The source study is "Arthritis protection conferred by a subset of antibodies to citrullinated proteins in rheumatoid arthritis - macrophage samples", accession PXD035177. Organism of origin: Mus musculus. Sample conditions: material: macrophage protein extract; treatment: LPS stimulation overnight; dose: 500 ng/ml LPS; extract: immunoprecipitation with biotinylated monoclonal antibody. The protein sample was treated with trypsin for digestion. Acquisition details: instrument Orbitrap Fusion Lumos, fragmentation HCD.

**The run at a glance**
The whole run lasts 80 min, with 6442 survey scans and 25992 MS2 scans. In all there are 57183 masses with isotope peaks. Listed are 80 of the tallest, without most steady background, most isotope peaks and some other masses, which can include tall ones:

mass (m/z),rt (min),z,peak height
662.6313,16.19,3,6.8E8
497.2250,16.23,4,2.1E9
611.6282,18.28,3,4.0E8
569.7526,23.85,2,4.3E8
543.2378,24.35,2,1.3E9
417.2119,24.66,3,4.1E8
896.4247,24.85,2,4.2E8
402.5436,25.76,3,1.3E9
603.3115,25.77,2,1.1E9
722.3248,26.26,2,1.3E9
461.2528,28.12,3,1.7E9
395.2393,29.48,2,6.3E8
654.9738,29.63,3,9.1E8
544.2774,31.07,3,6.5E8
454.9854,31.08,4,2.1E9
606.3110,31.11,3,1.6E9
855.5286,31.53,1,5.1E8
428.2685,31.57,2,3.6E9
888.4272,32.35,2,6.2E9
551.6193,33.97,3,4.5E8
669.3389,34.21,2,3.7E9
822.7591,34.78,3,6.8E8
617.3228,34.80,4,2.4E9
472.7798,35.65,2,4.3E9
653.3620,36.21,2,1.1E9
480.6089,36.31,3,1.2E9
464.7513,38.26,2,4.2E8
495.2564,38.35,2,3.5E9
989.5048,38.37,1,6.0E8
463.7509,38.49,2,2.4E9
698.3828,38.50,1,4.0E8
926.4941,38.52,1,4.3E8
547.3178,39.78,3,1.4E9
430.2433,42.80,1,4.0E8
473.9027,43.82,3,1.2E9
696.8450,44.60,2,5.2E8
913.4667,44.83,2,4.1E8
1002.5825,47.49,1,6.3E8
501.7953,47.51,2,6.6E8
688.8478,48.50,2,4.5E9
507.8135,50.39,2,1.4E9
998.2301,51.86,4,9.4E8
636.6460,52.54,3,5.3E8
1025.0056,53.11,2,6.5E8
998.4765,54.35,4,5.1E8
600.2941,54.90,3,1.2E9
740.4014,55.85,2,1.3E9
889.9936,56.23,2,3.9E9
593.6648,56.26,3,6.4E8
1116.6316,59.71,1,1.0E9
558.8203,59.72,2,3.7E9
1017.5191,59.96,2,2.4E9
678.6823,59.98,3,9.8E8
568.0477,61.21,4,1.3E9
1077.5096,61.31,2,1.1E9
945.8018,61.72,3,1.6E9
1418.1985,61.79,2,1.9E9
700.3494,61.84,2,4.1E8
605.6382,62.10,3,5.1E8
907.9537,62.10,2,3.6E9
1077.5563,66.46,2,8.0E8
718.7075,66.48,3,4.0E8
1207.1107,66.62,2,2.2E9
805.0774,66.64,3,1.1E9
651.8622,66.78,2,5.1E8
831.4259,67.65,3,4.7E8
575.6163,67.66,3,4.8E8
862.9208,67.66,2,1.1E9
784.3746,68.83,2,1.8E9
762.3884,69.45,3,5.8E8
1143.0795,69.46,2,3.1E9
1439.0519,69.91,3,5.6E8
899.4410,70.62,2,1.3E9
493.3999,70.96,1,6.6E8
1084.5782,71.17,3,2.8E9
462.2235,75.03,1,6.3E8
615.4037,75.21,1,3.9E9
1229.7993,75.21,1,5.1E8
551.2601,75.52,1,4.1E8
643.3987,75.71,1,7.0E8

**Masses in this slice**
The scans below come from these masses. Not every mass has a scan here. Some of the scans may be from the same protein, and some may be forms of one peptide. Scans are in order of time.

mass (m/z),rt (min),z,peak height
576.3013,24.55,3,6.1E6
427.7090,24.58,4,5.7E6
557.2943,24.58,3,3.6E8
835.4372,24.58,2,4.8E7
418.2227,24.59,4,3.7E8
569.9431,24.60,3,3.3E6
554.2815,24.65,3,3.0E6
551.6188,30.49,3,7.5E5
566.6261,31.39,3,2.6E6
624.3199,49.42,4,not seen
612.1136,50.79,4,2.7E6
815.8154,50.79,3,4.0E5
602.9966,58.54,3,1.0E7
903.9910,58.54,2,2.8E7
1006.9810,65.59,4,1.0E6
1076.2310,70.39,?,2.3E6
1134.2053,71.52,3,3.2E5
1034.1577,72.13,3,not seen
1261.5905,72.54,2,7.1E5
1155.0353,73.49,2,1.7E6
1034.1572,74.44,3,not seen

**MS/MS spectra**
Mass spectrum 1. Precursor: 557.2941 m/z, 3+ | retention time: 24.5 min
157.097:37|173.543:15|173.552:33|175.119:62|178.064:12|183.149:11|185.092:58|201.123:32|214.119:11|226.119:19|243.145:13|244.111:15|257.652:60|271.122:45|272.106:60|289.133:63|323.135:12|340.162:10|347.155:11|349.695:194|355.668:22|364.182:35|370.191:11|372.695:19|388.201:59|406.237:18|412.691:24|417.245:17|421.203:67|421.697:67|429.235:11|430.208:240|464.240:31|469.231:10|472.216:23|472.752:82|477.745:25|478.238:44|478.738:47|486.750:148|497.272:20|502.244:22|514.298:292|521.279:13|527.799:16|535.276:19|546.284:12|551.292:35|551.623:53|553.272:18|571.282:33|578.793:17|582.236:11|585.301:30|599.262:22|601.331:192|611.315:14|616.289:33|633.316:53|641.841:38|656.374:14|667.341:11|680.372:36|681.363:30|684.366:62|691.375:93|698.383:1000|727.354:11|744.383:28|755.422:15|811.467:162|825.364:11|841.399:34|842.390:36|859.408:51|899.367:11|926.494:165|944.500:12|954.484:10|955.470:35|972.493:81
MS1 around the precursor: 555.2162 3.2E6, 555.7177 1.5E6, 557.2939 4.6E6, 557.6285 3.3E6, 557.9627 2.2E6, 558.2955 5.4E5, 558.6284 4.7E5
Leading candidate: C[Carbamidomethyl]KVNNKDLPSPIER, probability 99%
From: Immunoglobulin heavy constant gamma 2B (Ighg2b, P01867)
Ions assigned: 157.10: int PS-CO | 175.12: y1 | 185.09: int PS | 214.12: int VN | 243.15: int NK | 257.65: y4²⁺ | 271.12: b2-H2O | 272.11: b2-NH3 | 289.13: b2 | 349.70: y6²⁺ | 364.18: b6-NH3²⁺ | 370.19: b3-H2O | 372.70: b6²⁺ | 388.20: b3 | 406.24: y7²⁺ | 417.25: y3 | 421.20: b7-H2O²⁺ | 421.70: b7-NH3²⁺ | 430.21: b7²⁺ | 472.22: int NNKD | 477.75: b8-H2O²⁺ | 478.24: b8-NH3²⁺ | 478.74: b8-NH3²⁺ isotope | 486.75: b8²⁺ | 497.27: y4-NH3 | 502.24: b4 | 514.30: y4 | 527.80: y9²⁺ | 535.28: b9²⁺ | 551.29: precursor-H2O³⁺ | 551.62: precursor-NH3³⁺ | 578.79: b10²⁺ | 599.26: b5-NH3 | 601.33: y5 | 616.29: b5 | 641.84: y11²⁺ | 680.37: y6-H2O | 681.36: y6-NH3 | 691.38: y12²⁺ | 698.38: y6 | 727.35: b6-NH3 | 744.38: b6 | 755.42: y13²⁺ | 811.47: y7 | 841.40: b7-H2O | 842.39: b7-NH3 | 859.41: b7 | 926.49: y8 | 944.50: a8 | 954.48: b8-H2O | 955.47: b8-NH3 | 972.49: b8

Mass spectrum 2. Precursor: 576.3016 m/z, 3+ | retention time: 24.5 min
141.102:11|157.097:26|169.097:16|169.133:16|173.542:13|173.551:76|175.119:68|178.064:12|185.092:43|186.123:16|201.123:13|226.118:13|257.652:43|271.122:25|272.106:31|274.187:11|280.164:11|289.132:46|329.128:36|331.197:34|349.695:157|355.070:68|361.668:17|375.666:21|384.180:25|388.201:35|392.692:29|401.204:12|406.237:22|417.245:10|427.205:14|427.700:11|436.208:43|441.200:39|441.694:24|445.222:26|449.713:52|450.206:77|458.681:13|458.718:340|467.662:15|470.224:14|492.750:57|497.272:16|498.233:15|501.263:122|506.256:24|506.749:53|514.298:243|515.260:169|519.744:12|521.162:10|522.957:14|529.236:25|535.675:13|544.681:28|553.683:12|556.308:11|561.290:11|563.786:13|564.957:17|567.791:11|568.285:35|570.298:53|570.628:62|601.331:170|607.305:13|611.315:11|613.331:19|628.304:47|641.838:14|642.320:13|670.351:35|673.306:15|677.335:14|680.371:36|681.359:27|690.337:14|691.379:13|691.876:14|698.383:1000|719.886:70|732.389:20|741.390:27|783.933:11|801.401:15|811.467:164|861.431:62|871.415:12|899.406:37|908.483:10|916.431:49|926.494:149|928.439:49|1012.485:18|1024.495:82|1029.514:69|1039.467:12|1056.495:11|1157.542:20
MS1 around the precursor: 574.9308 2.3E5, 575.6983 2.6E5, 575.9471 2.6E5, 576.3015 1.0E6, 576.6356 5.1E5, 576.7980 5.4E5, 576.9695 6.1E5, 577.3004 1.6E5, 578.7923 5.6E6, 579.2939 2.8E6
Relative to scan 1, this peptide measures about 57.02 Da heavier. Shared peaks include that scan's y4, y4²⁺, y5, y6, y6²⁺, y7, y7²⁺ and y8. Shifted by that mass, divided by the ion's charge: scan 1's b6 to 801.40, b6²⁺ to 401.20, b7 to 916.43, b7²⁺ to 458.72, b8 to 1029.51.
Leading candidate: C[Carbamidomethyl]KVNNK[Carbamidomethyl]DLPSPIER, probability 70%
From: Immunoglobulin heavy constant gamma 2B (Ighg2b, P01867), if the peptide is right
Ions assigned: 157.10: int PS-CO | 175.12: y1 | 185.09: int PS | 257.65: y4²⁺ | 271.12: b2-H2O | 272.11: b2-NH3 | 289.13: b2 | 349.70: y6²⁺ | 388.20: b3 | 392.69: b6-NH3²⁺ | 401.20: b6²⁺ | 406.24: y7²⁺ | 417.25: y3 | 449.71: b7-H2O²⁺ | 450.21: b7-NH3²⁺ | 458.72: b7²⁺ | 497.27: y4-NH3 | 506.26: b8-H2O²⁺ | 506.75: b8-NH3²⁺ | 514.30: y4 | 515.26: b8²⁺ | 522.96: y13³⁺ | 529.24: int NNK[Carbamidomethyl]D | 556.31: y9²⁺ | 563.79: b9²⁺ | 570.30: precursor-H2O³⁺ | 570.63: precursor-NH3³⁺ | 601.33: y5 | 607.31: b10²⁺ | 613.33: y10²⁺ | 670.35: y11²⁺ | 680.37: y6-H2O | 681.36: y6-NH3 | 698.38: y6 | 719.89: y12²⁺ | 783.93: y13²⁺ | 801.40: b6 | 811.47: y7 | 899.41: b7-NH3 | 908.48: y8-H2O | 916.43: b7 | 926.49: y8 | 1012.49: b8-NH3 | 1029.51: b8

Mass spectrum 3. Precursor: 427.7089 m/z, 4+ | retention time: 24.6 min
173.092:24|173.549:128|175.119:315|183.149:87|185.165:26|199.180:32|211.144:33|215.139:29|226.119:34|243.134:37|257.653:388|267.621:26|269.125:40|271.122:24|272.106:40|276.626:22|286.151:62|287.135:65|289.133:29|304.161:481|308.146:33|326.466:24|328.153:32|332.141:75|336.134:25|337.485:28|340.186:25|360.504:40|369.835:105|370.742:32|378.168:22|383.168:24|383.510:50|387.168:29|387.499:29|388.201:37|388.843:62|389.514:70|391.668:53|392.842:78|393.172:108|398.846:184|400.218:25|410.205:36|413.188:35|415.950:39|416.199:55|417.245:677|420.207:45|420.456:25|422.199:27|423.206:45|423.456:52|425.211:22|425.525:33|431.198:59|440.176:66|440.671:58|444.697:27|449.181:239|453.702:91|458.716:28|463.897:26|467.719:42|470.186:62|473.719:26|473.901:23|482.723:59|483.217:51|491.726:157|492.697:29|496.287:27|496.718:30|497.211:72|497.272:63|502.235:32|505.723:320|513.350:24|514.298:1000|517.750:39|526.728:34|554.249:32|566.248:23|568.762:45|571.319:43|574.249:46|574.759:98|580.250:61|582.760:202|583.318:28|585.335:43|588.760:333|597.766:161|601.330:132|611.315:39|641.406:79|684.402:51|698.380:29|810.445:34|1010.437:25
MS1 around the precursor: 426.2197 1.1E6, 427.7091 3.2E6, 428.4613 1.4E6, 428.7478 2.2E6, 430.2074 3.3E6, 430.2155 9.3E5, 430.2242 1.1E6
Against scan 1, this peptide measures about 37.95 Da heavier. Recurring here: that scan's b2, b3, y1, y3, y4, y4²⁺, y5 and y6. Shifted by that mass, divided by the ion's charge: that scan's b7²⁺ to 449.18, b8 to 1010.44, b8²⁺ to 505.72, b9²⁺ to 554.25, b10²⁺ to 597.77.
Leading candidate: C[Carbamidomethyl]KVNNKDLPSPIER, carrying a calcium ion in place of two protons (+37.947 Da) at an undetermined site, probability 90%
From: Immunoglobulin heavy constant gamma 2B (Ighg2b, P01867)
Ions assigned: 175.12: y1 | 183.15: int LP-CO | 211.14: int LP | 215.14: int IE-CO | 243.13: int IE | 257.65: y4²⁺ | 271.12: b2-H2O | 272.11: b2-NH3 | 286.15: y2-H2O | 287.14: y2-NH3 | 289.13: b2 | 304.16: y2 | 337.49: b8³⁺ | 340.19: int PIE | 369.84: b9³⁺ | 388.20: b3 | 398.85: b10³⁺ | 400.22: y3-NH3 | 417.25: y3 | 423.21: precursor-H2O⁴⁺ | 423.46: precursor-NH3⁴⁺ | 431.20: b11³⁺ | 440.18: b7-H2O²⁺ | 440.67: b7-NH3²⁺ | 449.18: b7²⁺ | 473.72: y8-H2O²⁺ | 473.90: y12³⁺ | 482.72: y8²⁺ | 496.29: y4-H2O | 496.72: b8-H2O²⁺ | 497.21: b8-NH3²⁺ | 497.27: y4-NH3 | 505.72: b8²⁺ | 514.30: y4 | 554.25: b9²⁺ | 583.32: y5-H2O | 588.76: b10-H2O²⁺ | 597.77: b10²⁺ | 601.33: y5 | 698.38: y6 | 1010.44: b8

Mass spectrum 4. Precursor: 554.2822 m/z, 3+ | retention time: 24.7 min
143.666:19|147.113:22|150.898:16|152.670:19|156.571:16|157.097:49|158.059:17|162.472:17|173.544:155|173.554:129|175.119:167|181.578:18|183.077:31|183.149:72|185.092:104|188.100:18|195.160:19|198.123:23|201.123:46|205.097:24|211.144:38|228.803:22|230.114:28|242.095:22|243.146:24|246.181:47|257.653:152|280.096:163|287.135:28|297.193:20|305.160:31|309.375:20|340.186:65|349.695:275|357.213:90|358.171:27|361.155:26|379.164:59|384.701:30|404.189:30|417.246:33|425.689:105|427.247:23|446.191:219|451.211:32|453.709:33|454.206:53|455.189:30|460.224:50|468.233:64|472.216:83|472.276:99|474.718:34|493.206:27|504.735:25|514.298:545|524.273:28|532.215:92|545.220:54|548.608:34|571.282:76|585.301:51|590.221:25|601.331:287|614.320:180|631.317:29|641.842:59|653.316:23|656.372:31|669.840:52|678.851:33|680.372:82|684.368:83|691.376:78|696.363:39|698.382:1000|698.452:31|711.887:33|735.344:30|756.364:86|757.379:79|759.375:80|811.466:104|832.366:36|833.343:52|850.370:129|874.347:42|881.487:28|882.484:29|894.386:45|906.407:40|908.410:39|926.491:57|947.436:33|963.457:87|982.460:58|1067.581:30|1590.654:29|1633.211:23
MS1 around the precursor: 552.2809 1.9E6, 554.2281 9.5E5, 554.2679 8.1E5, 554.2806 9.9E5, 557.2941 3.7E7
Relative to scan 1, this peptide measures about 9.04 Da lighter. The peaks in common include scan 1's y4²⁺, y5, y6, y6²⁺, y7, y8, y11²⁺ and y12²⁺. Moved by the same mass: scan 1's b2 to 280.10, b3 to 379.16, b4 to 493.21, b6 to 735.34, b7 to 850.37.
Leading candidate: C[Trioxidation]KVNNKDLPSPIER, probability 85%
From: Immunoglobulin heavy constant gamma 2B (Ighg2b, P01867)
Ions assigned: 157.10: int PS-CO | 175.12: y1 | 183.15: int LP-CO | 185.09: int PS | 211.14: int LP | 243.15: int NK | 257.65: y4²⁺ | 280.10: b2 | 287.14: y2-NH3 | 340.19: int PIE | 349.70: y6²⁺ | 357.21: int KDL | 358.17: int NKD | 361.16: b3-H2O | 379.16: b3 | 417.25: y3 | 425.69: b7²⁺ | 472.22: int NNKD | 493.21: b4 | 514.30: y4 | 524.27: int PSPIE | 548.61: precursor-NH3³⁺ | 590.22: b5-NH3 | 601.33: y5 | 641.84: y11²⁺ | 680.37: y6-H2O | 691.38: y12²⁺ | 698.38: y6 | 735.34: b6 | 811.47: y7 | 832.37: b7-H2O | 833.34: b7-NH3 | 850.37: b7 | 926.49: y8 | 963.46: b8

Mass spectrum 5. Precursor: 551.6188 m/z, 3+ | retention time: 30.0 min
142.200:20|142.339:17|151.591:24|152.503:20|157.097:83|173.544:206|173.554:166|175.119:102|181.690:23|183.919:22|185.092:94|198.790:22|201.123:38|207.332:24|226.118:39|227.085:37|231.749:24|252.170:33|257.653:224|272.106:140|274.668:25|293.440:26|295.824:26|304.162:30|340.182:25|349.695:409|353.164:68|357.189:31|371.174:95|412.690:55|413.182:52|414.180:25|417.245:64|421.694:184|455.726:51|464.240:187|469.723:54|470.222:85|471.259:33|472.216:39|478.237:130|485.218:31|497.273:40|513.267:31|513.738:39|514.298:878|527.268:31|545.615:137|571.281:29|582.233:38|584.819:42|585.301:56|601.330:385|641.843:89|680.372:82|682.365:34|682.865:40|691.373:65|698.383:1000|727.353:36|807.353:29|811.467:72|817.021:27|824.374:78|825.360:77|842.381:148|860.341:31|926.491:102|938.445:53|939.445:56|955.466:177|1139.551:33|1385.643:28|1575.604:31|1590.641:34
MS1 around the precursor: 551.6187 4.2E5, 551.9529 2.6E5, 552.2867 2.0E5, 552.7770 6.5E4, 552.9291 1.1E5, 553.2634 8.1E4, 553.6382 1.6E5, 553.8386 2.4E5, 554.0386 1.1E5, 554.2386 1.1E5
Relative to scan 1, the neutral mass is about 17.03 Da lighter. Recurring here: scan 1's y4²⁺, y5, y6, y6²⁺, y7, y8, y11²⁺ and y12²⁺. Moved by the same mass: scan 1's b2 to 272.11, b3 to 371.17, b4 to 485.22, b6 to 727.35, b7 to 842.38.
Leading candidate: C[Pyro-carbamidomethyl]KVNNKDLPSPIER, probability 75%
From: Immunoglobulin heavy constant gamma 2B (Ighg2b, P01867), if the peptide is right
Ions assigned: 157.10: int PS-CO | 175.12: y1 | 185.09: int PS | 257.65: y4²⁺ | 272.11: b2 | 304.16: y2 | 349.70: y6²⁺ | 353.16: b3-H2O | 357.19: int NNK | 371.17: b3 | 412.69: b7-H2O²⁺ | 413.18: b7-NH3²⁺ | 417.25: y3 | 421.69: b7²⁺ | 469.72: b8-NH3²⁺ | 471.26: int NKDL | 472.22: int NNKD | 478.24: b8²⁺ | 485.22: b4 | 497.27: y4-NH3 | 514.30: y4 | 545.62: precursor-H2O³⁺ | 582.23: b5-NH3 | 584.82: y10²⁺ | 601.33: y5 | 641.84: y11²⁺ | 680.37: y6-H2O | 682.37: y12-H2O²⁺ | 682.87: y12-NH3²⁺ | 691.37: y12²⁺ | 698.38: y6 | 727.35: b6 | 811.47: y7 | 824.37: b7-H2O | 825.36: b7-NH3 | 842.38: b7 | 926.49: y8 | 938.45: b8-NH3 | 939.45: b8-NH3 isotope | 955.47: b8 | 1139.55: b10

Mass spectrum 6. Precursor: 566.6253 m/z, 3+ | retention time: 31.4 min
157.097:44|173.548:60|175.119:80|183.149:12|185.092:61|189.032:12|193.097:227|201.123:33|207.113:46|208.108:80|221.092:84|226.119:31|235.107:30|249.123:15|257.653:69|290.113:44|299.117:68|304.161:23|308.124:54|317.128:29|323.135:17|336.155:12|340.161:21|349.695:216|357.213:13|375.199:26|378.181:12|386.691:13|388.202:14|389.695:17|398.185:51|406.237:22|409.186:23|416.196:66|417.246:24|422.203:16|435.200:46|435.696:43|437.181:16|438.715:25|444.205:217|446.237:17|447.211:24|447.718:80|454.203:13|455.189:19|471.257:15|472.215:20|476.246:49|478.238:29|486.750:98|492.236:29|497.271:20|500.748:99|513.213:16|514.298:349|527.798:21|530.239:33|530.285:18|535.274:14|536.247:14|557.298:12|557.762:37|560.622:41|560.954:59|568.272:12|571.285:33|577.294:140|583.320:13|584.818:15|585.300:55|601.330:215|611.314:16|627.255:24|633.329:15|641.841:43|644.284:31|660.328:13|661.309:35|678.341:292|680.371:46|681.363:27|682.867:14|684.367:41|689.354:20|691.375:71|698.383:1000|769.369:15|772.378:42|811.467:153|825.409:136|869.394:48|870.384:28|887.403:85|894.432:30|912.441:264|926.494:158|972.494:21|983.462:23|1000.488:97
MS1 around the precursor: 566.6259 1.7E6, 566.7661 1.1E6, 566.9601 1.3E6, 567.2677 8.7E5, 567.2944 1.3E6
Relative to scan 1, the neutral mass is about 27.99 Da heavier. The peaks in common include that scan's y6, y6²⁺, y7, y7²⁺, y8, y9²⁺, y11²⁺ and y12²⁺. Moved by the same mass: scan 1's b2 to 317.13, b3 to 416.20, b4 to 530.24, b5 to 644.28, b6 to 772.38.
Leading candidate: [Formyl]-C[Carbamidomethyl]KVNNKDLPSPIER, probability 90%
From: Immunoglobulin heavy constant gamma 2B (Ighg2b, P01867)
Ions assigned: 157.10: int PS-CO | 175.12: y1 | 185.09: int PS | 189.03: b1 | 257.65: y4²⁺ | 299.12: b2-H2O | 304.16: y2 | 317.13: b2 | 349.70: y6²⁺ | 357.21: int KDL | 378.18: b6-NH3²⁺ | 386.69: b6²⁺ | 388.20: a3 | 398.19: b3-H2O | 406.24: y7²⁺ | 416.20: b3 | 417.25: y3 | 435.20: b7-H2O²⁺ | 435.70: b7-NH3²⁺ | 444.21: b7²⁺ | 471.26: int NKDL | 472.22: int NNKD | 492.24: b8-NH3²⁺ | 497.27: y4-NH3 | 500.75: b8²⁺ | 513.21: b4-NH3 | 514.30: y4 | 527.80: y9²⁺ | 530.24: b4 | 560.62: precursor-H2O³⁺ | 560.95: precursor-NH3³⁺ | 583.32: y5-H2O | 584.82: y10²⁺ | 601.33: y5 | 627.26: b5-NH3 | 633.33: y11-NH3²⁺ | 641.84: y11²⁺ | 644.28: b5 | 680.37: y6-H2O | 681.36: y6-NH3 | 682.87: y12-NH3²⁺ | 691.38: y12²⁺ | 698.38: y6 | 772.38: b6 | 811.47: y7 | 869.39: b7-H2O | 870.38: b7-NH3 | 887.40: b7 | 926.49: y8 | 972.49: a8 | 983.46: b8-NH3 | 1000.49: b8

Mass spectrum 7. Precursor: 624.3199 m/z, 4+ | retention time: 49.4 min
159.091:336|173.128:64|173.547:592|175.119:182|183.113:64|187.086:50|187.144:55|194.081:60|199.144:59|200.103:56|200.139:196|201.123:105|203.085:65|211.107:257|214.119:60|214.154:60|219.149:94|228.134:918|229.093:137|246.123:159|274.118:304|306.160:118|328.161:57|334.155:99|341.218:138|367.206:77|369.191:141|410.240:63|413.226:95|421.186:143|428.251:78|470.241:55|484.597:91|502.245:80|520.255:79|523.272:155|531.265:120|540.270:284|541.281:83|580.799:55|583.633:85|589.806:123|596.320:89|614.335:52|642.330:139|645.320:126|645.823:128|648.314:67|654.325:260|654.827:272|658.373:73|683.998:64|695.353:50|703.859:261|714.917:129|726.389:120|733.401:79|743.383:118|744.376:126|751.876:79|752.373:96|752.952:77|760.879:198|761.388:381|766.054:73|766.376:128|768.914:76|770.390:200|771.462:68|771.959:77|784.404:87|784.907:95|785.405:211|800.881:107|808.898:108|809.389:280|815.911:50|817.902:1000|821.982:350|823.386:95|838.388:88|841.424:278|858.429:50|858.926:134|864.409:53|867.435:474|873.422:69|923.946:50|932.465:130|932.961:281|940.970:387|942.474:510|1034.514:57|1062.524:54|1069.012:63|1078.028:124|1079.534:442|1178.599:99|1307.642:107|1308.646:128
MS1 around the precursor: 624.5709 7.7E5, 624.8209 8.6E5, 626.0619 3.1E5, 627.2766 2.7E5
Leading candidate: VQISWFVNNVEVHTAQTQTHR, probability 99%
From: Immunoglobulin heavy constant gamma 2B (Ighg2b, P01867) (or a close relative)
Ions assigned: 159.09: imm W | 173.13: int IS-CO | 175.12: y1 | 183.11: int IS-H2O | 200.10: int AQ | 200.14: a2 | 201.12: int IS | 211.11: b2-NH3 | 214.12: int VN | 228.13: b2 | 229.09: int NN | 246.12: int SW-CO | 274.12: int SW | 306.16: int WF-CO | 328.16: int VNN | 334.16: int WF | 341.22: b3 | 410.24: b4-H2O | 413.23: y3 | 421.19: int SWF | 428.25: b4 | 520.26: int SWFV | 523.27: y4-H2O | 531.27: y9-H2O²⁺ | 540.27: y9²⁺ | 541.28: y4 | 580.80: y10-H2O²⁺ | 589.81: y10²⁺ | 596.32: b5-H2O | 614.34: b5 | 642.33: y5 | 645.32: y11-H2O²⁺ | 645.82: y11-H2O²⁺ isotope | 654.33: y11²⁺ | 654.83: y11²⁺ isotope | 695.35: y12-NH3²⁺ | 703.86: y12²⁺ | 743.38: b6-H2O | 744.38: b6-NH3 | 751.88: y13-H2O²⁺ | 752.37: y6-H2O | 760.88: y13²⁺ | 770.39: y6 | 808.90: y14-H2O²⁺ | 809.39: y14-NH3²⁺ | 817.90: y14²⁺ | 841.42: y7 | 858.43: y15-H2O²⁺ | 858.93: y15-NH3²⁺ | 867.44: y15²⁺ | 932.47: y16-NH3²⁺ | 932.96: y16-NH3²⁺ isotope | 940.97: y16²⁺ | 942.47: y8 | 1069.01: y18-NH3²⁺ | 1079.53: y9 | 1178.60: y10 | 1307.64: y11 | 1308.65: y11 isotope

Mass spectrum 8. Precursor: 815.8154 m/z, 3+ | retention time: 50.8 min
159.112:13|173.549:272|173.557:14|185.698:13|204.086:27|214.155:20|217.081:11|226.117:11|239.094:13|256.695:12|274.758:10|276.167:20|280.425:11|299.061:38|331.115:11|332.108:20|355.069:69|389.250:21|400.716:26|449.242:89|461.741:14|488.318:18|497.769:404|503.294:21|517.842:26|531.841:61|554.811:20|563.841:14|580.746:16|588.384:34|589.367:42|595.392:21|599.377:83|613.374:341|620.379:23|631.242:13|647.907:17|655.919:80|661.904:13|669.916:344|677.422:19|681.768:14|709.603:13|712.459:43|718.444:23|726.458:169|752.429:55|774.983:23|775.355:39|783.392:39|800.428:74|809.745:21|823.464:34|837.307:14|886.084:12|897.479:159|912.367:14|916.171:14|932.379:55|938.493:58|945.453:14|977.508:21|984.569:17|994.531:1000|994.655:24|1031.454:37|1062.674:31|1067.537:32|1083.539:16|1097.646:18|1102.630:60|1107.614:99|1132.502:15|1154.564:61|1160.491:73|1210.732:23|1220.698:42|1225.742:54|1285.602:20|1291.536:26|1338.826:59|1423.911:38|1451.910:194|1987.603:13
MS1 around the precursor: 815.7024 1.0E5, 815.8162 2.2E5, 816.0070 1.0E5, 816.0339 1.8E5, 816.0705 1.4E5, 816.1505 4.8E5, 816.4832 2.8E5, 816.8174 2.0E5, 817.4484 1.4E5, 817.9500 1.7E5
Leading candidate: IKGLVRAPQVYILPPPAEQLSR, probability 90%
From: Immunoglobulin heavy constant gamma 2B (Ighg2b, P01867)
Ions assigned: 226.12: int PQ | 400.72: y7²⁺ | 449.24: y8²⁺ | 497.77: y9²⁺ | 503.29: y4 | 531.84: b10²⁺ | 613.37: b11²⁺ | 669.92: b12²⁺ | 726.46: b13²⁺ | 774.98: b14²⁺ | 783.39: y7-NH3 | 800.43: y7 | 897.48: y8 | 977.51: y9-NH3 | 994.53: y9 | 1062.67: b10 | 1102.63: y20²⁺ | 1107.61: y10 | 1220.70: y11 | 1225.74: b11 | 1338.83: b12 | 1423.91: a13 | 1451.91: b13

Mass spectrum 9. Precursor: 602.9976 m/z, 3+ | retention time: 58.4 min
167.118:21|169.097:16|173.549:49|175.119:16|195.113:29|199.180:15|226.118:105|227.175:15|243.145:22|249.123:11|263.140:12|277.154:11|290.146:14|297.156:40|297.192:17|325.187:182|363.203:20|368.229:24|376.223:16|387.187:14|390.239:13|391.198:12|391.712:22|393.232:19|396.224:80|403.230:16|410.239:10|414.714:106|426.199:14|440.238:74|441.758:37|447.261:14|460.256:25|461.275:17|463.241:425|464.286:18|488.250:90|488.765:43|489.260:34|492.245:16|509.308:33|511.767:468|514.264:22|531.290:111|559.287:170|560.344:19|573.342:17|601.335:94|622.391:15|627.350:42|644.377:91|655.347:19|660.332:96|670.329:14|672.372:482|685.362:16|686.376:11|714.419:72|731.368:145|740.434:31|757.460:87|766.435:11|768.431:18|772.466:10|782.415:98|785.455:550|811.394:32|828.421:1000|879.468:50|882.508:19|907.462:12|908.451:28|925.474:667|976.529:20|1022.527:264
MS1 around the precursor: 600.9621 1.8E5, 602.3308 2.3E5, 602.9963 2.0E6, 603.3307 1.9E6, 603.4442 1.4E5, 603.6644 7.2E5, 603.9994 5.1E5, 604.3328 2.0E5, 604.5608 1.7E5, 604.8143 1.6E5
Leading candidate: APQVYILPPPAEQLS[Formyl]R, probability 90%
From: Immunoglobulin heavy constant gamma 2B (Ighg2b, P01867)
Ions assigned: 167.12: int PP-CO | 169.10: b2 | 175.12: y1 | 195.11: int PP | 199.18: int IL-CO | 226.12: int PQ | 227.18: int IL | 263.14: int VY | 277.15: int YI | 290.15: y2 | 297.16: b3 | 325.19: int PQV | 363.20: int PPPA | 368.23: a4 | 376.22: int VYI | 390.24: int YIL | 391.20: int QVY | 396.22: b4 | 403.23: y3 | 414.71: y7²⁺ | 426.20: int PAEQ | 463.24: y8²⁺ | 488.25: int PQVY | 492.25: int PPPAE | 511.77: y9²⁺ | 514.26: y4-NH3 | 531.29: y4 | 559.29: b5 | 601.34: int PQVYI | 644.38: a6 | 655.35: b6-NH3 | 660.33: y5 | 672.37: b6 | 714.42: int PQVYIL | 731.37: y6 | 757.46: a7 | 768.43: b7-NH3 | 785.46: b7 | 811.39: y7-NH3 | 828.42: y7 | 882.51: b8 | 907.46: y8-H2O | 908.45: y8-NH3 | 925.47: y8 | 1022.53: y9

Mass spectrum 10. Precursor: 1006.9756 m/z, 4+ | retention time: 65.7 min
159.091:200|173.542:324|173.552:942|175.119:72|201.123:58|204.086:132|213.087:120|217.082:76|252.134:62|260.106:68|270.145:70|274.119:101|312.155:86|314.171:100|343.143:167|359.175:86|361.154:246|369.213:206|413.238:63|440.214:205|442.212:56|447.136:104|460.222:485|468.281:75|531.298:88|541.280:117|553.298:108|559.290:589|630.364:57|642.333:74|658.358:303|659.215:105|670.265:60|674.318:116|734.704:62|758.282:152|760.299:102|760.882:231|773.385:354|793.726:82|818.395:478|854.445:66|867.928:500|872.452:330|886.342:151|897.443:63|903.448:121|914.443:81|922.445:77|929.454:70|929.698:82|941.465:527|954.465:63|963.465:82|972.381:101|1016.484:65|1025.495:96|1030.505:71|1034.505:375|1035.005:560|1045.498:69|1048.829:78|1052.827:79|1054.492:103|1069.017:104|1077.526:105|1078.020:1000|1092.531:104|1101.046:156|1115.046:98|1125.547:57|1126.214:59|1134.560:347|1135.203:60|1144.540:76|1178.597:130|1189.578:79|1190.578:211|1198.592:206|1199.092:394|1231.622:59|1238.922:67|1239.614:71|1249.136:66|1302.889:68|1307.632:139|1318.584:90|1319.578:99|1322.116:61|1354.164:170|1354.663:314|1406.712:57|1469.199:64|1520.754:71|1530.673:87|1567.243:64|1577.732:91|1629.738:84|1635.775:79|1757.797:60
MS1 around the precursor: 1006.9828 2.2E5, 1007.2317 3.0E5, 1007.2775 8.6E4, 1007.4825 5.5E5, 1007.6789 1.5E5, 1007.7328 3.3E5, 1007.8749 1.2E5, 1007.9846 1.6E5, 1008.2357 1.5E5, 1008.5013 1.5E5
Against scan 7, this peptide measures about 1530.62 Da heavier. Shared peaks include that scan's y1, y4, y5, y10 and y13²⁺. Shifted by that mass, divided by the ion's charge: that scan's y12²⁺ to 1469.20 (y25²⁺ here).
Leading candidate: VTC[Carbamidomethyl]VVVDVSEDDPDVQISWFVN[Deamidated]NVEVHTAQTQTHR, probability 98%
From: Immunoglobulin heavy constant gamma 2B (Ighg2b, P01867) (or a close relative)
Ions assigned: 159.09: imm W | 175.12: y1 | 201.12: b2 | 213.09: int DP | 217.08: int SE | 260.11: int C[Carbamidomethyl]V | 274.12: int SW | 312.16: int PDV | 314.17: int VVD | 343.14: b3-H2O | 359.18: int C[Carbamidomethyl]VV | 361.15: b3 | 413.24: int VVVD | 440.21: int PDVQ | 442.21: b4-H2O | 447.14: int SEDD | 460.22: b4 | 531.30: a5 | 541.28: y4 | 553.30: int PDVQI | 559.29: b5 | 630.36: a6 | 642.33: y5 | 658.36: b6 | 760.88: y13²⁺ | 773.39: b7 | 818.40: y14²⁺ | 854.45: b8-H2O | 867.93: y15²⁺ | 872.45: b8 | 941.47: y16²⁺ | 1025.50: y17-H2O²⁺ | 1034.51: y17²⁺ | 1035.01: y17²⁺ isotope | 1069.02: y18-H2O²⁺ | 1078.02: y18²⁺ | 1125.55: y19-H2O²⁺ | 1134.56: y19²⁺ | 1178.60: y10 | 1189.58: y20-H2O²⁺ | 1198.59: y20²⁺ | 1199.09: y20²⁺ isotope | 1239.61: y21-NH3²⁺ | 1318.58: b12 | 1319.58: b12 isotope | 1354.16: y23²⁺ | 1354.66: y23²⁺ isotope | 1406.71: y12 | 1469.20: y25²⁺ | 1520.75: y13 | 1530.67: b14 | 1629.74: b15 | 1635.78: y14 | 1757.80: b16

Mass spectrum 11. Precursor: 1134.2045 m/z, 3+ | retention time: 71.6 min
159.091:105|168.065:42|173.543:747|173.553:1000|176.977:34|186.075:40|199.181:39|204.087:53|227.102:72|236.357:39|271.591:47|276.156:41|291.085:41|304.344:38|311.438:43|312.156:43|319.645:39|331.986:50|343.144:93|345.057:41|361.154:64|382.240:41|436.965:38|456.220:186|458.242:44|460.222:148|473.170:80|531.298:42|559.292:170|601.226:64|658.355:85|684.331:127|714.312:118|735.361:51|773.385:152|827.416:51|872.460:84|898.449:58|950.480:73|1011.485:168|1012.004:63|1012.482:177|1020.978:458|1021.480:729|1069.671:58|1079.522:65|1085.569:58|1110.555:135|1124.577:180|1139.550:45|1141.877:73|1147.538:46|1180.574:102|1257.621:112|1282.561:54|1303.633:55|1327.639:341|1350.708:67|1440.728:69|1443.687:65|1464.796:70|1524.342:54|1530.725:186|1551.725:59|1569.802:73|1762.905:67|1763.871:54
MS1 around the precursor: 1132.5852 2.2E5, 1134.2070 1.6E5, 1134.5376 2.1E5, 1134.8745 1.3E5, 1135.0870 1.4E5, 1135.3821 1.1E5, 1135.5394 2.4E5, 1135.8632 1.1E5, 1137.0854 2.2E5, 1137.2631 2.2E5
Relative to scan 10, this peptide measures about 624.28 Da lighter. The peaks in common include that scan's b3, b4, b5, b6, b7 and b8. Moved by the same mass: that scan's y14 to 1011.49 (y9 here).
Leading candidate: VTC[Carbamidomethyl]VVVDVSEDDPDVQISWFVNNVEVHTAQ, probability 90%
From: Immunoglobulin heavy constant gamma 2B (Ighg2b, P01867) (or a close relative)
Ions assigned: 159.09: imm W | 312.16: int PDV | 343.14: b3-H2O | 361.15: b3 | 456.22: y4 | 458.24: int C[Carbamidomethyl]VVV | 460.22: b4 | 531.30: a5 | 559.29: b5 | 658.36: b6 | 684.33: y6 | 773.39: b7 | 872.46: b8 | 1011.49: y9 | 1012.48: y9 isotope | 1110.56: y10 | 1257.62: y11 | 1530.73: y13

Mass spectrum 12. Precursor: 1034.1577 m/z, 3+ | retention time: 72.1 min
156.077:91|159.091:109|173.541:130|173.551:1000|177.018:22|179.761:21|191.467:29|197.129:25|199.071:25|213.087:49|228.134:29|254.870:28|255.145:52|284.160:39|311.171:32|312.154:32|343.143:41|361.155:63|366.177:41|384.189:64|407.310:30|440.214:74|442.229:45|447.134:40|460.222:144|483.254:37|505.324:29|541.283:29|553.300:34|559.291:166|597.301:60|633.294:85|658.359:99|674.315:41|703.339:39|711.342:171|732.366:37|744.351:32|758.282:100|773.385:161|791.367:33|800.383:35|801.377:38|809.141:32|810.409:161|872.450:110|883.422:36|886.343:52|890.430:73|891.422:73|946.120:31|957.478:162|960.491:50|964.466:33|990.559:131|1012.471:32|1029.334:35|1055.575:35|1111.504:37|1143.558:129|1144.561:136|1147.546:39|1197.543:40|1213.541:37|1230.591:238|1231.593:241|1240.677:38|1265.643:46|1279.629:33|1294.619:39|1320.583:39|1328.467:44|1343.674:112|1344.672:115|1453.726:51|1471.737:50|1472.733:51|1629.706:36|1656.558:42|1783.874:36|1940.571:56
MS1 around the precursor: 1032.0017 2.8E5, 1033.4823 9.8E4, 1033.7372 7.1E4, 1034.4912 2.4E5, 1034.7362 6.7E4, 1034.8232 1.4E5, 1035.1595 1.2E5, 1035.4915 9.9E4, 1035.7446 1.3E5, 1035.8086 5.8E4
Relative to scan 11, the neutral mass is about 300.14 Da lighter. Recurring here: that scan's b3, b4, b5, b6, b7 and b8. Shifted by that mass: scan 11's y4 to 156.08 (y1 here), y6 to 384.19 (y3 here), y9 to 711.34 (y6 here), y10 to 810.41 (y7 here), y11 to 957.48 (y8 here).
Leading candidate: VTC[Carbamidomethyl]VVVDVSEDDPDVQISWFVNNVEVH, probability 99%
From: Immunoglobulin heavy constant gamma 2B (Ighg2b, P01867) (or a close relative)
Ions assigned: 156.08: y1 | 159.09: imm W | 255.15: y2 | 312.15: int PDV | 343.14: b3-H2O | 361.16: b3 | 366.18: y3-H2O | 384.19: y3 | 440.21: int PDVQ | 442.23: int NVEV | 447.13: int SEDD | 460.22: b4 | 483.25: y4 | 541.28: b5-H2O | 553.30: int PDVQI | 559.29: b5 | 597.30: y5 | 658.36: b6 | 711.34: y6 | 773.39: b7 | 810.41: y7 | 872.45: b8 | 957.48: y8 | 1143.56: y9 | 1144.56: y9 isotope | 1230.59: y10 | 1231.59: y10 isotope | 1343.67: y11 | 1344.67: y11 isotope | 1453.73: y12-H2O | 1471.74: y12 | 1472.73: y12 isotope

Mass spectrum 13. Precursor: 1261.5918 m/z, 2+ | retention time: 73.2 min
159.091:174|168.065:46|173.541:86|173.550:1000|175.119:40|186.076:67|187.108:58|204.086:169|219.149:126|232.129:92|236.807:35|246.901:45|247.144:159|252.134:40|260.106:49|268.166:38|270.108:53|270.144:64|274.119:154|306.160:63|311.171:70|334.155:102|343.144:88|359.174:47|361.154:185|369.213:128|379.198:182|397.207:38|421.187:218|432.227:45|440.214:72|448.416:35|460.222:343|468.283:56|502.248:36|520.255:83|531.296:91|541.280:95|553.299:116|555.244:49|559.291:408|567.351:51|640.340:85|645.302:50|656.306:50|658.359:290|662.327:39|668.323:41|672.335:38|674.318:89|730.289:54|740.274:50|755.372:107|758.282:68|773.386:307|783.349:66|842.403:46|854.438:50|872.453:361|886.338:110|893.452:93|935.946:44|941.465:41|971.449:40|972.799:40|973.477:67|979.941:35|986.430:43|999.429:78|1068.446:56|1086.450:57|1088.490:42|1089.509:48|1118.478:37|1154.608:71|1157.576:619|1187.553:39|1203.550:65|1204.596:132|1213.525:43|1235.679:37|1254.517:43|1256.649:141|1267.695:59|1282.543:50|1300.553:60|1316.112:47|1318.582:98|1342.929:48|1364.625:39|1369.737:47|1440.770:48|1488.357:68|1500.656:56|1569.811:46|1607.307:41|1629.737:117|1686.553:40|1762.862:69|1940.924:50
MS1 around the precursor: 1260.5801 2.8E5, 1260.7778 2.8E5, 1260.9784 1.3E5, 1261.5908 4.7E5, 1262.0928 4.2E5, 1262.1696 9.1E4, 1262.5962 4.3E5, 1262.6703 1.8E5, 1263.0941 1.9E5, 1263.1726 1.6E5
Relative to scan 12, this peptide measures about 578.28 Da lighter. Recurring here: that scan's b3, b4, b5, b6, b7 and b8. Moved by the same mass: that scan's y7 to 232.13 (y2 here), y8 to 379.20 (y3 here), y12 to 893.45 (y7 here).
Leading candidate: VTC[Carbamidomethyl]VVVDVSEDDPDVQISWFVN, probability 99%
From: Immunoglobulin heavy constant gamma 2B (Ighg2b, P01867) (or a close relative)
Ions assigned: 159.09: imm W | 232.13: y2 | 343.14: b3-H2O | 359.17: int C[Carbamidomethyl]VV | 361.15: b3 | 379.20: y3 | 421.19: int SWF | 432.23: a4 | 440.21: int PDVQ | 460.22: b4 | 520.26: int SWFV | 531.30: a5 | 541.28: b5-H2O | 553.30: int PDVQI | 559.29: b5 | 658.36: b6 | 755.37: b7-H2O | 773.39: b7 | 854.44: b8-H2O | 872.45: b8 | 893.45: y7 | 1203.55: b11 | 1204.60: y10 | 1318.58: b12 | 1629.74: b15

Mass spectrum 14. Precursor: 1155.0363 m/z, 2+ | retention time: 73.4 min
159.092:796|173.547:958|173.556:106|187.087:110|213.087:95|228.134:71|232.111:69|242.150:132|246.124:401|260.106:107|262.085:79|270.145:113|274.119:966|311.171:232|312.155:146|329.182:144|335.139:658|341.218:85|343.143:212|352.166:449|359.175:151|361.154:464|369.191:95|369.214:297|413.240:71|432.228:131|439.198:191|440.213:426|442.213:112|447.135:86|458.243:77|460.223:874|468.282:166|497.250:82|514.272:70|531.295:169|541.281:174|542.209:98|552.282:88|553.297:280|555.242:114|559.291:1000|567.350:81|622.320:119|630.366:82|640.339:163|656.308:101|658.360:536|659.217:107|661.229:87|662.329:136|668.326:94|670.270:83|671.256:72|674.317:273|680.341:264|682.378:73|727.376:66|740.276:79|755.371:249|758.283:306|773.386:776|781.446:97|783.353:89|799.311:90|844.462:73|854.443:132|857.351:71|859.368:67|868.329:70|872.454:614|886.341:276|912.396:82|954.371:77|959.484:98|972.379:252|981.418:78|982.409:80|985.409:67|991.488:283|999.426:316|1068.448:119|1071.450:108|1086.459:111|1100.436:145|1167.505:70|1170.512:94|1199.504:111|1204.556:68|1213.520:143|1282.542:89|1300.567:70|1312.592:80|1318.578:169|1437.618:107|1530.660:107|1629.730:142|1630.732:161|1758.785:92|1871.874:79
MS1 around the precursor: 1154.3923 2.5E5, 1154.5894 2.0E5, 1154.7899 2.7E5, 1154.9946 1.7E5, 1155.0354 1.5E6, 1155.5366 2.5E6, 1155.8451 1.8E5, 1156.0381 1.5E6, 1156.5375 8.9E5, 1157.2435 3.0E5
Compared with scan 13, this peptide measures about 213.11 Da lighter. Recurring here: that scan's b3, b4, b5, b6, b7, b8, b12 and b15. Moved by the same mass: scan 13's y7 to 680.34 (y5 here), y10 to 991.49 (y8 here).
Leading candidate: VTC[Carbamidomethyl]VVVDVSEDDPDVQISWF, probability 99%
From: Immunoglobulin heavy constant gamma 2B (Ighg2b, P01867) (or a close relative)
Ions assigned: 159.09: imm W | 213.09: int DP | 228.13: int VQ | 232.11: int C[Carbamidomethyl]V-CO | 242.15: int QI | 246.12: int SW-CO | 260.11: int C[Carbamidomethyl]V | 262.09: int TC[Carbamidomethyl] | 274.12: int SW | 311.17: int QIS-H2O | 312.16: int PDV | 329.18: int QIS | 341.22: int VQI | 343.14: b3-H2O | 352.17: y2 | 359.18: int C[Carbamidomethyl]VV | 361.15: b3 | 413.24: int VVVD | 432.23: a4 | 439.20: y3 | 440.21: int PDVQ | 442.21: b4-H2O | 447.14: int SEDD | 458.24: int C[Carbamidomethyl]VVV | 460.22: b4 | 531.30: a5 | 541.28: b5-H2O | 552.28: y4 | 553.30: int PDVQI | 559.29: b5 | 630.37: a6 | 658.36: b6 | 662.33: y5-H2O | 680.34: y5 | 755.37: b7-H2O | 773.39: b7 | 844.46: a8 | 854.44: b8-H2O | 872.45: b8 | 959.48: b9 | 991.49: y8 | 1300.57: b12-H2O | 1318.58: b12 | 1437.62: y12 | 1530.66: b14 | 1629.73: b15 | 1630.73: b15 isotope

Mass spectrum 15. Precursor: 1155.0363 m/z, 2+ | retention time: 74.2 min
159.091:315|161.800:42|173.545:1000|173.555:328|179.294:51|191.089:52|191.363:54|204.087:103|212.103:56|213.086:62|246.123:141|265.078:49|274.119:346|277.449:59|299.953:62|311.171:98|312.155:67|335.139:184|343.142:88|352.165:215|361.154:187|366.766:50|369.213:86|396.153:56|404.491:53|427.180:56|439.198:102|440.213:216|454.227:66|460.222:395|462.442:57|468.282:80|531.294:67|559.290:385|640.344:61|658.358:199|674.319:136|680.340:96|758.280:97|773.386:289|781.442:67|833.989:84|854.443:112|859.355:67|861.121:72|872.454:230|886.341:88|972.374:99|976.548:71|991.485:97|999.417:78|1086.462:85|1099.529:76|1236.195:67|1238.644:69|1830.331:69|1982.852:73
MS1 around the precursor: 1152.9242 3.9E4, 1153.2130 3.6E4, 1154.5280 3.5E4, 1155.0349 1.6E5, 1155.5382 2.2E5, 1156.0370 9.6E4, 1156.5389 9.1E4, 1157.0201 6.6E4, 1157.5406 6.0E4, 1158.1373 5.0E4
The same precursor as scan 14. Recurring here: scan 14's b5, b6, b7, b8, y2, y3, y5 and y8.
Leading candidate: VTC[Carbamidomethyl]VVVDVSEDDPDVQISWF, probability 99%
From: Immunoglobulin heavy constant gamma 2B (Ighg2b, P01867) (or a close relative)
Ions assigned: 159.09: imm W | 312.16: int PDV | 343.14: b3-H2O | 352.17: y2 | 361.15: b3 | 427.18: int DPDV | 439.20: y3 | 440.21: int PDVQ | 460.22: b4 | 531.29: a5 | 559.29: b5 | 640.34: b6-H2O | 658.36: b6 | 680.34: y5 | 773.39: b7 | 854.44: b8-H2O | 872.45: b8 | 991.49: y8

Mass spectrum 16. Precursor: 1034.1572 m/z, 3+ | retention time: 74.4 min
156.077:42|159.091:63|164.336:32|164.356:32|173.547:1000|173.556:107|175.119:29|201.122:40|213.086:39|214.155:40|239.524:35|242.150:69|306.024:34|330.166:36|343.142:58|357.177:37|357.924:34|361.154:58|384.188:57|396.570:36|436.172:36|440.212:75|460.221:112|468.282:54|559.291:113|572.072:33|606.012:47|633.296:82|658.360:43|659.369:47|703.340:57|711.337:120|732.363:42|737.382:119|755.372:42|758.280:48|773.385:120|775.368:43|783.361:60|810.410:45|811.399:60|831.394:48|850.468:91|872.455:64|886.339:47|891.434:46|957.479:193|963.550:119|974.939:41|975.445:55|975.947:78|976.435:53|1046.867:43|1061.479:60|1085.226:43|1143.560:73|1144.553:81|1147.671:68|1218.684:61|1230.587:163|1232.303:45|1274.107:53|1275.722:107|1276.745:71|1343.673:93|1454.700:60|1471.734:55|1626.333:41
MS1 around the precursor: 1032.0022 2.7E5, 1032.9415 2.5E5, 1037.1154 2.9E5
The same precursor as scan 12, but 2 min later. The peaks in common include scan 12's y3, y6, y7, y8, y9, y10, y11 and y12.
Leading candidate: VTC[Carbamidomethyl]VVVDVSEDDPDVQISWFVNNVEVH, probability 99%
From: Immunoglobulin heavy constant gamma 2B (Ighg2b, P01867) (or a close relative)
Ions assigned: 156.08: y1 | 159.09: imm W | 201.12: b2 | 343.14: b3-H2O | 361.15: b3 | 384.19: y3 | 440.21: int PDVQ | 460.22: b4 | 559.29: b5 | 658.36: b6 | 711.34: y6 | 755.37: b7-H2O | 773.39: b7 | 810.41: y7 | 872.46: b8 | 957.48: y8 | 1143.56: y9 | 1230.59: y10 | 1343.67: y11 | 1454.70: y12-NH3 | 1471.73: y12

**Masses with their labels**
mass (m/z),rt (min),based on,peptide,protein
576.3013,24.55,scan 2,C[Carbamidomethyl]KVNNK[Carbamidomethyl]DLPSPIER (uncertain),"Ighg2b, if the peptide is right"
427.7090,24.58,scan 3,C[Carbamidomethyl]KVNNKDLPSPIER with a calcium ion in place of two protons (+37.947 Da); the site is not settled,Ighg2b
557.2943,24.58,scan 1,C[Carbamidomethyl]KVNNKDLPSPIER,Ighg2b
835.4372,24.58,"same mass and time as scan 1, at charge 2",C[Carbamidomethyl]KVNNKDLPSPIER,Ighg2b
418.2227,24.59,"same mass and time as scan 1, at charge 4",C[Carbamidomethyl]KVNNKDLPSPIER,Ighg2b
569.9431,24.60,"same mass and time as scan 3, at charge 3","C[Carbamidomethyl]KVNNKDLPSPIER plus a calcium ion in place of two protons (+37.947 Da), site not determined",Ighg2b
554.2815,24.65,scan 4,C[Trioxidation]KVNNKDLPSPIER,Ighg2b
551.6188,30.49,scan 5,C[Pyro-carbamidomethyl]KVNNKDLPSPIER (uncertain),"Ighg2b, if the peptide is right"
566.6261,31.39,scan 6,[Formyl]-C[Carbamidomethyl]KVNNKDLPSPIER,Ighg2b
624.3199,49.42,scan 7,VQISWFVNNVEVHTAQTQTHR,Ighg2b (or a close relative)
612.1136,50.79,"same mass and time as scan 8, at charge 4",IKGLVRAPQVYILPPPAEQLSR,Ighg2b
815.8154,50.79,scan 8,IKGLVRAPQVYILPPPAEQLSR,Ighg2b
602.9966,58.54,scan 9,APQVYILPPPAEQLS[Formyl]R,Ighg2b
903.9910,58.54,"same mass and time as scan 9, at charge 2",APQVYILPPPAEQLS[Formyl]R,Ighg2b
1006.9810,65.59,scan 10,VTC[Carbamidomethyl]VVVDVSEDDPDVQISWFVN[Deamidated]NVEVHTAQTQTHR,Ighg2b (or a close relative)
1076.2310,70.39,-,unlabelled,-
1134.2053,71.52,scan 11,VTC[Carbamidomethyl]VVVDVSEDDPDVQISWFVNNVEVHTAQ,Ighg2b (or a close relative)
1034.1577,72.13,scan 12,VTC[Carbamidomethyl]VVVDVSEDDPDVQISWFVNNVEVH,Ighg2b (or a close relative)
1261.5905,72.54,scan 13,VTC[Carbamidomethyl]VVVDVSEDDPDVQISWFVN,Ighg2b (or a close relative)
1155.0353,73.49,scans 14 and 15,VTC[Carbamidomethyl]VVVDVSEDDPDVQISWF,Ighg2b (or a close relative)
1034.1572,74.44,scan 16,VTC[Carbamidomethyl]VVVDVSEDDPDVQISWFVNNVEVH,Ighg2b (or a close relative)

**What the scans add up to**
- Scans 1, 3, 4, 6, 7, 8, 9, 10, 11, 12, 13, 14, 15 and 16: 9 peptides of Immunoglobulin heavy constant gamma 2B (Ighg2b, P01867). These scans cover residues 147-181, 209-222 and 227-248 of its 404 residues. 6 of the peptides could also come from a close relative. Scans 2 and 5 may belong here too.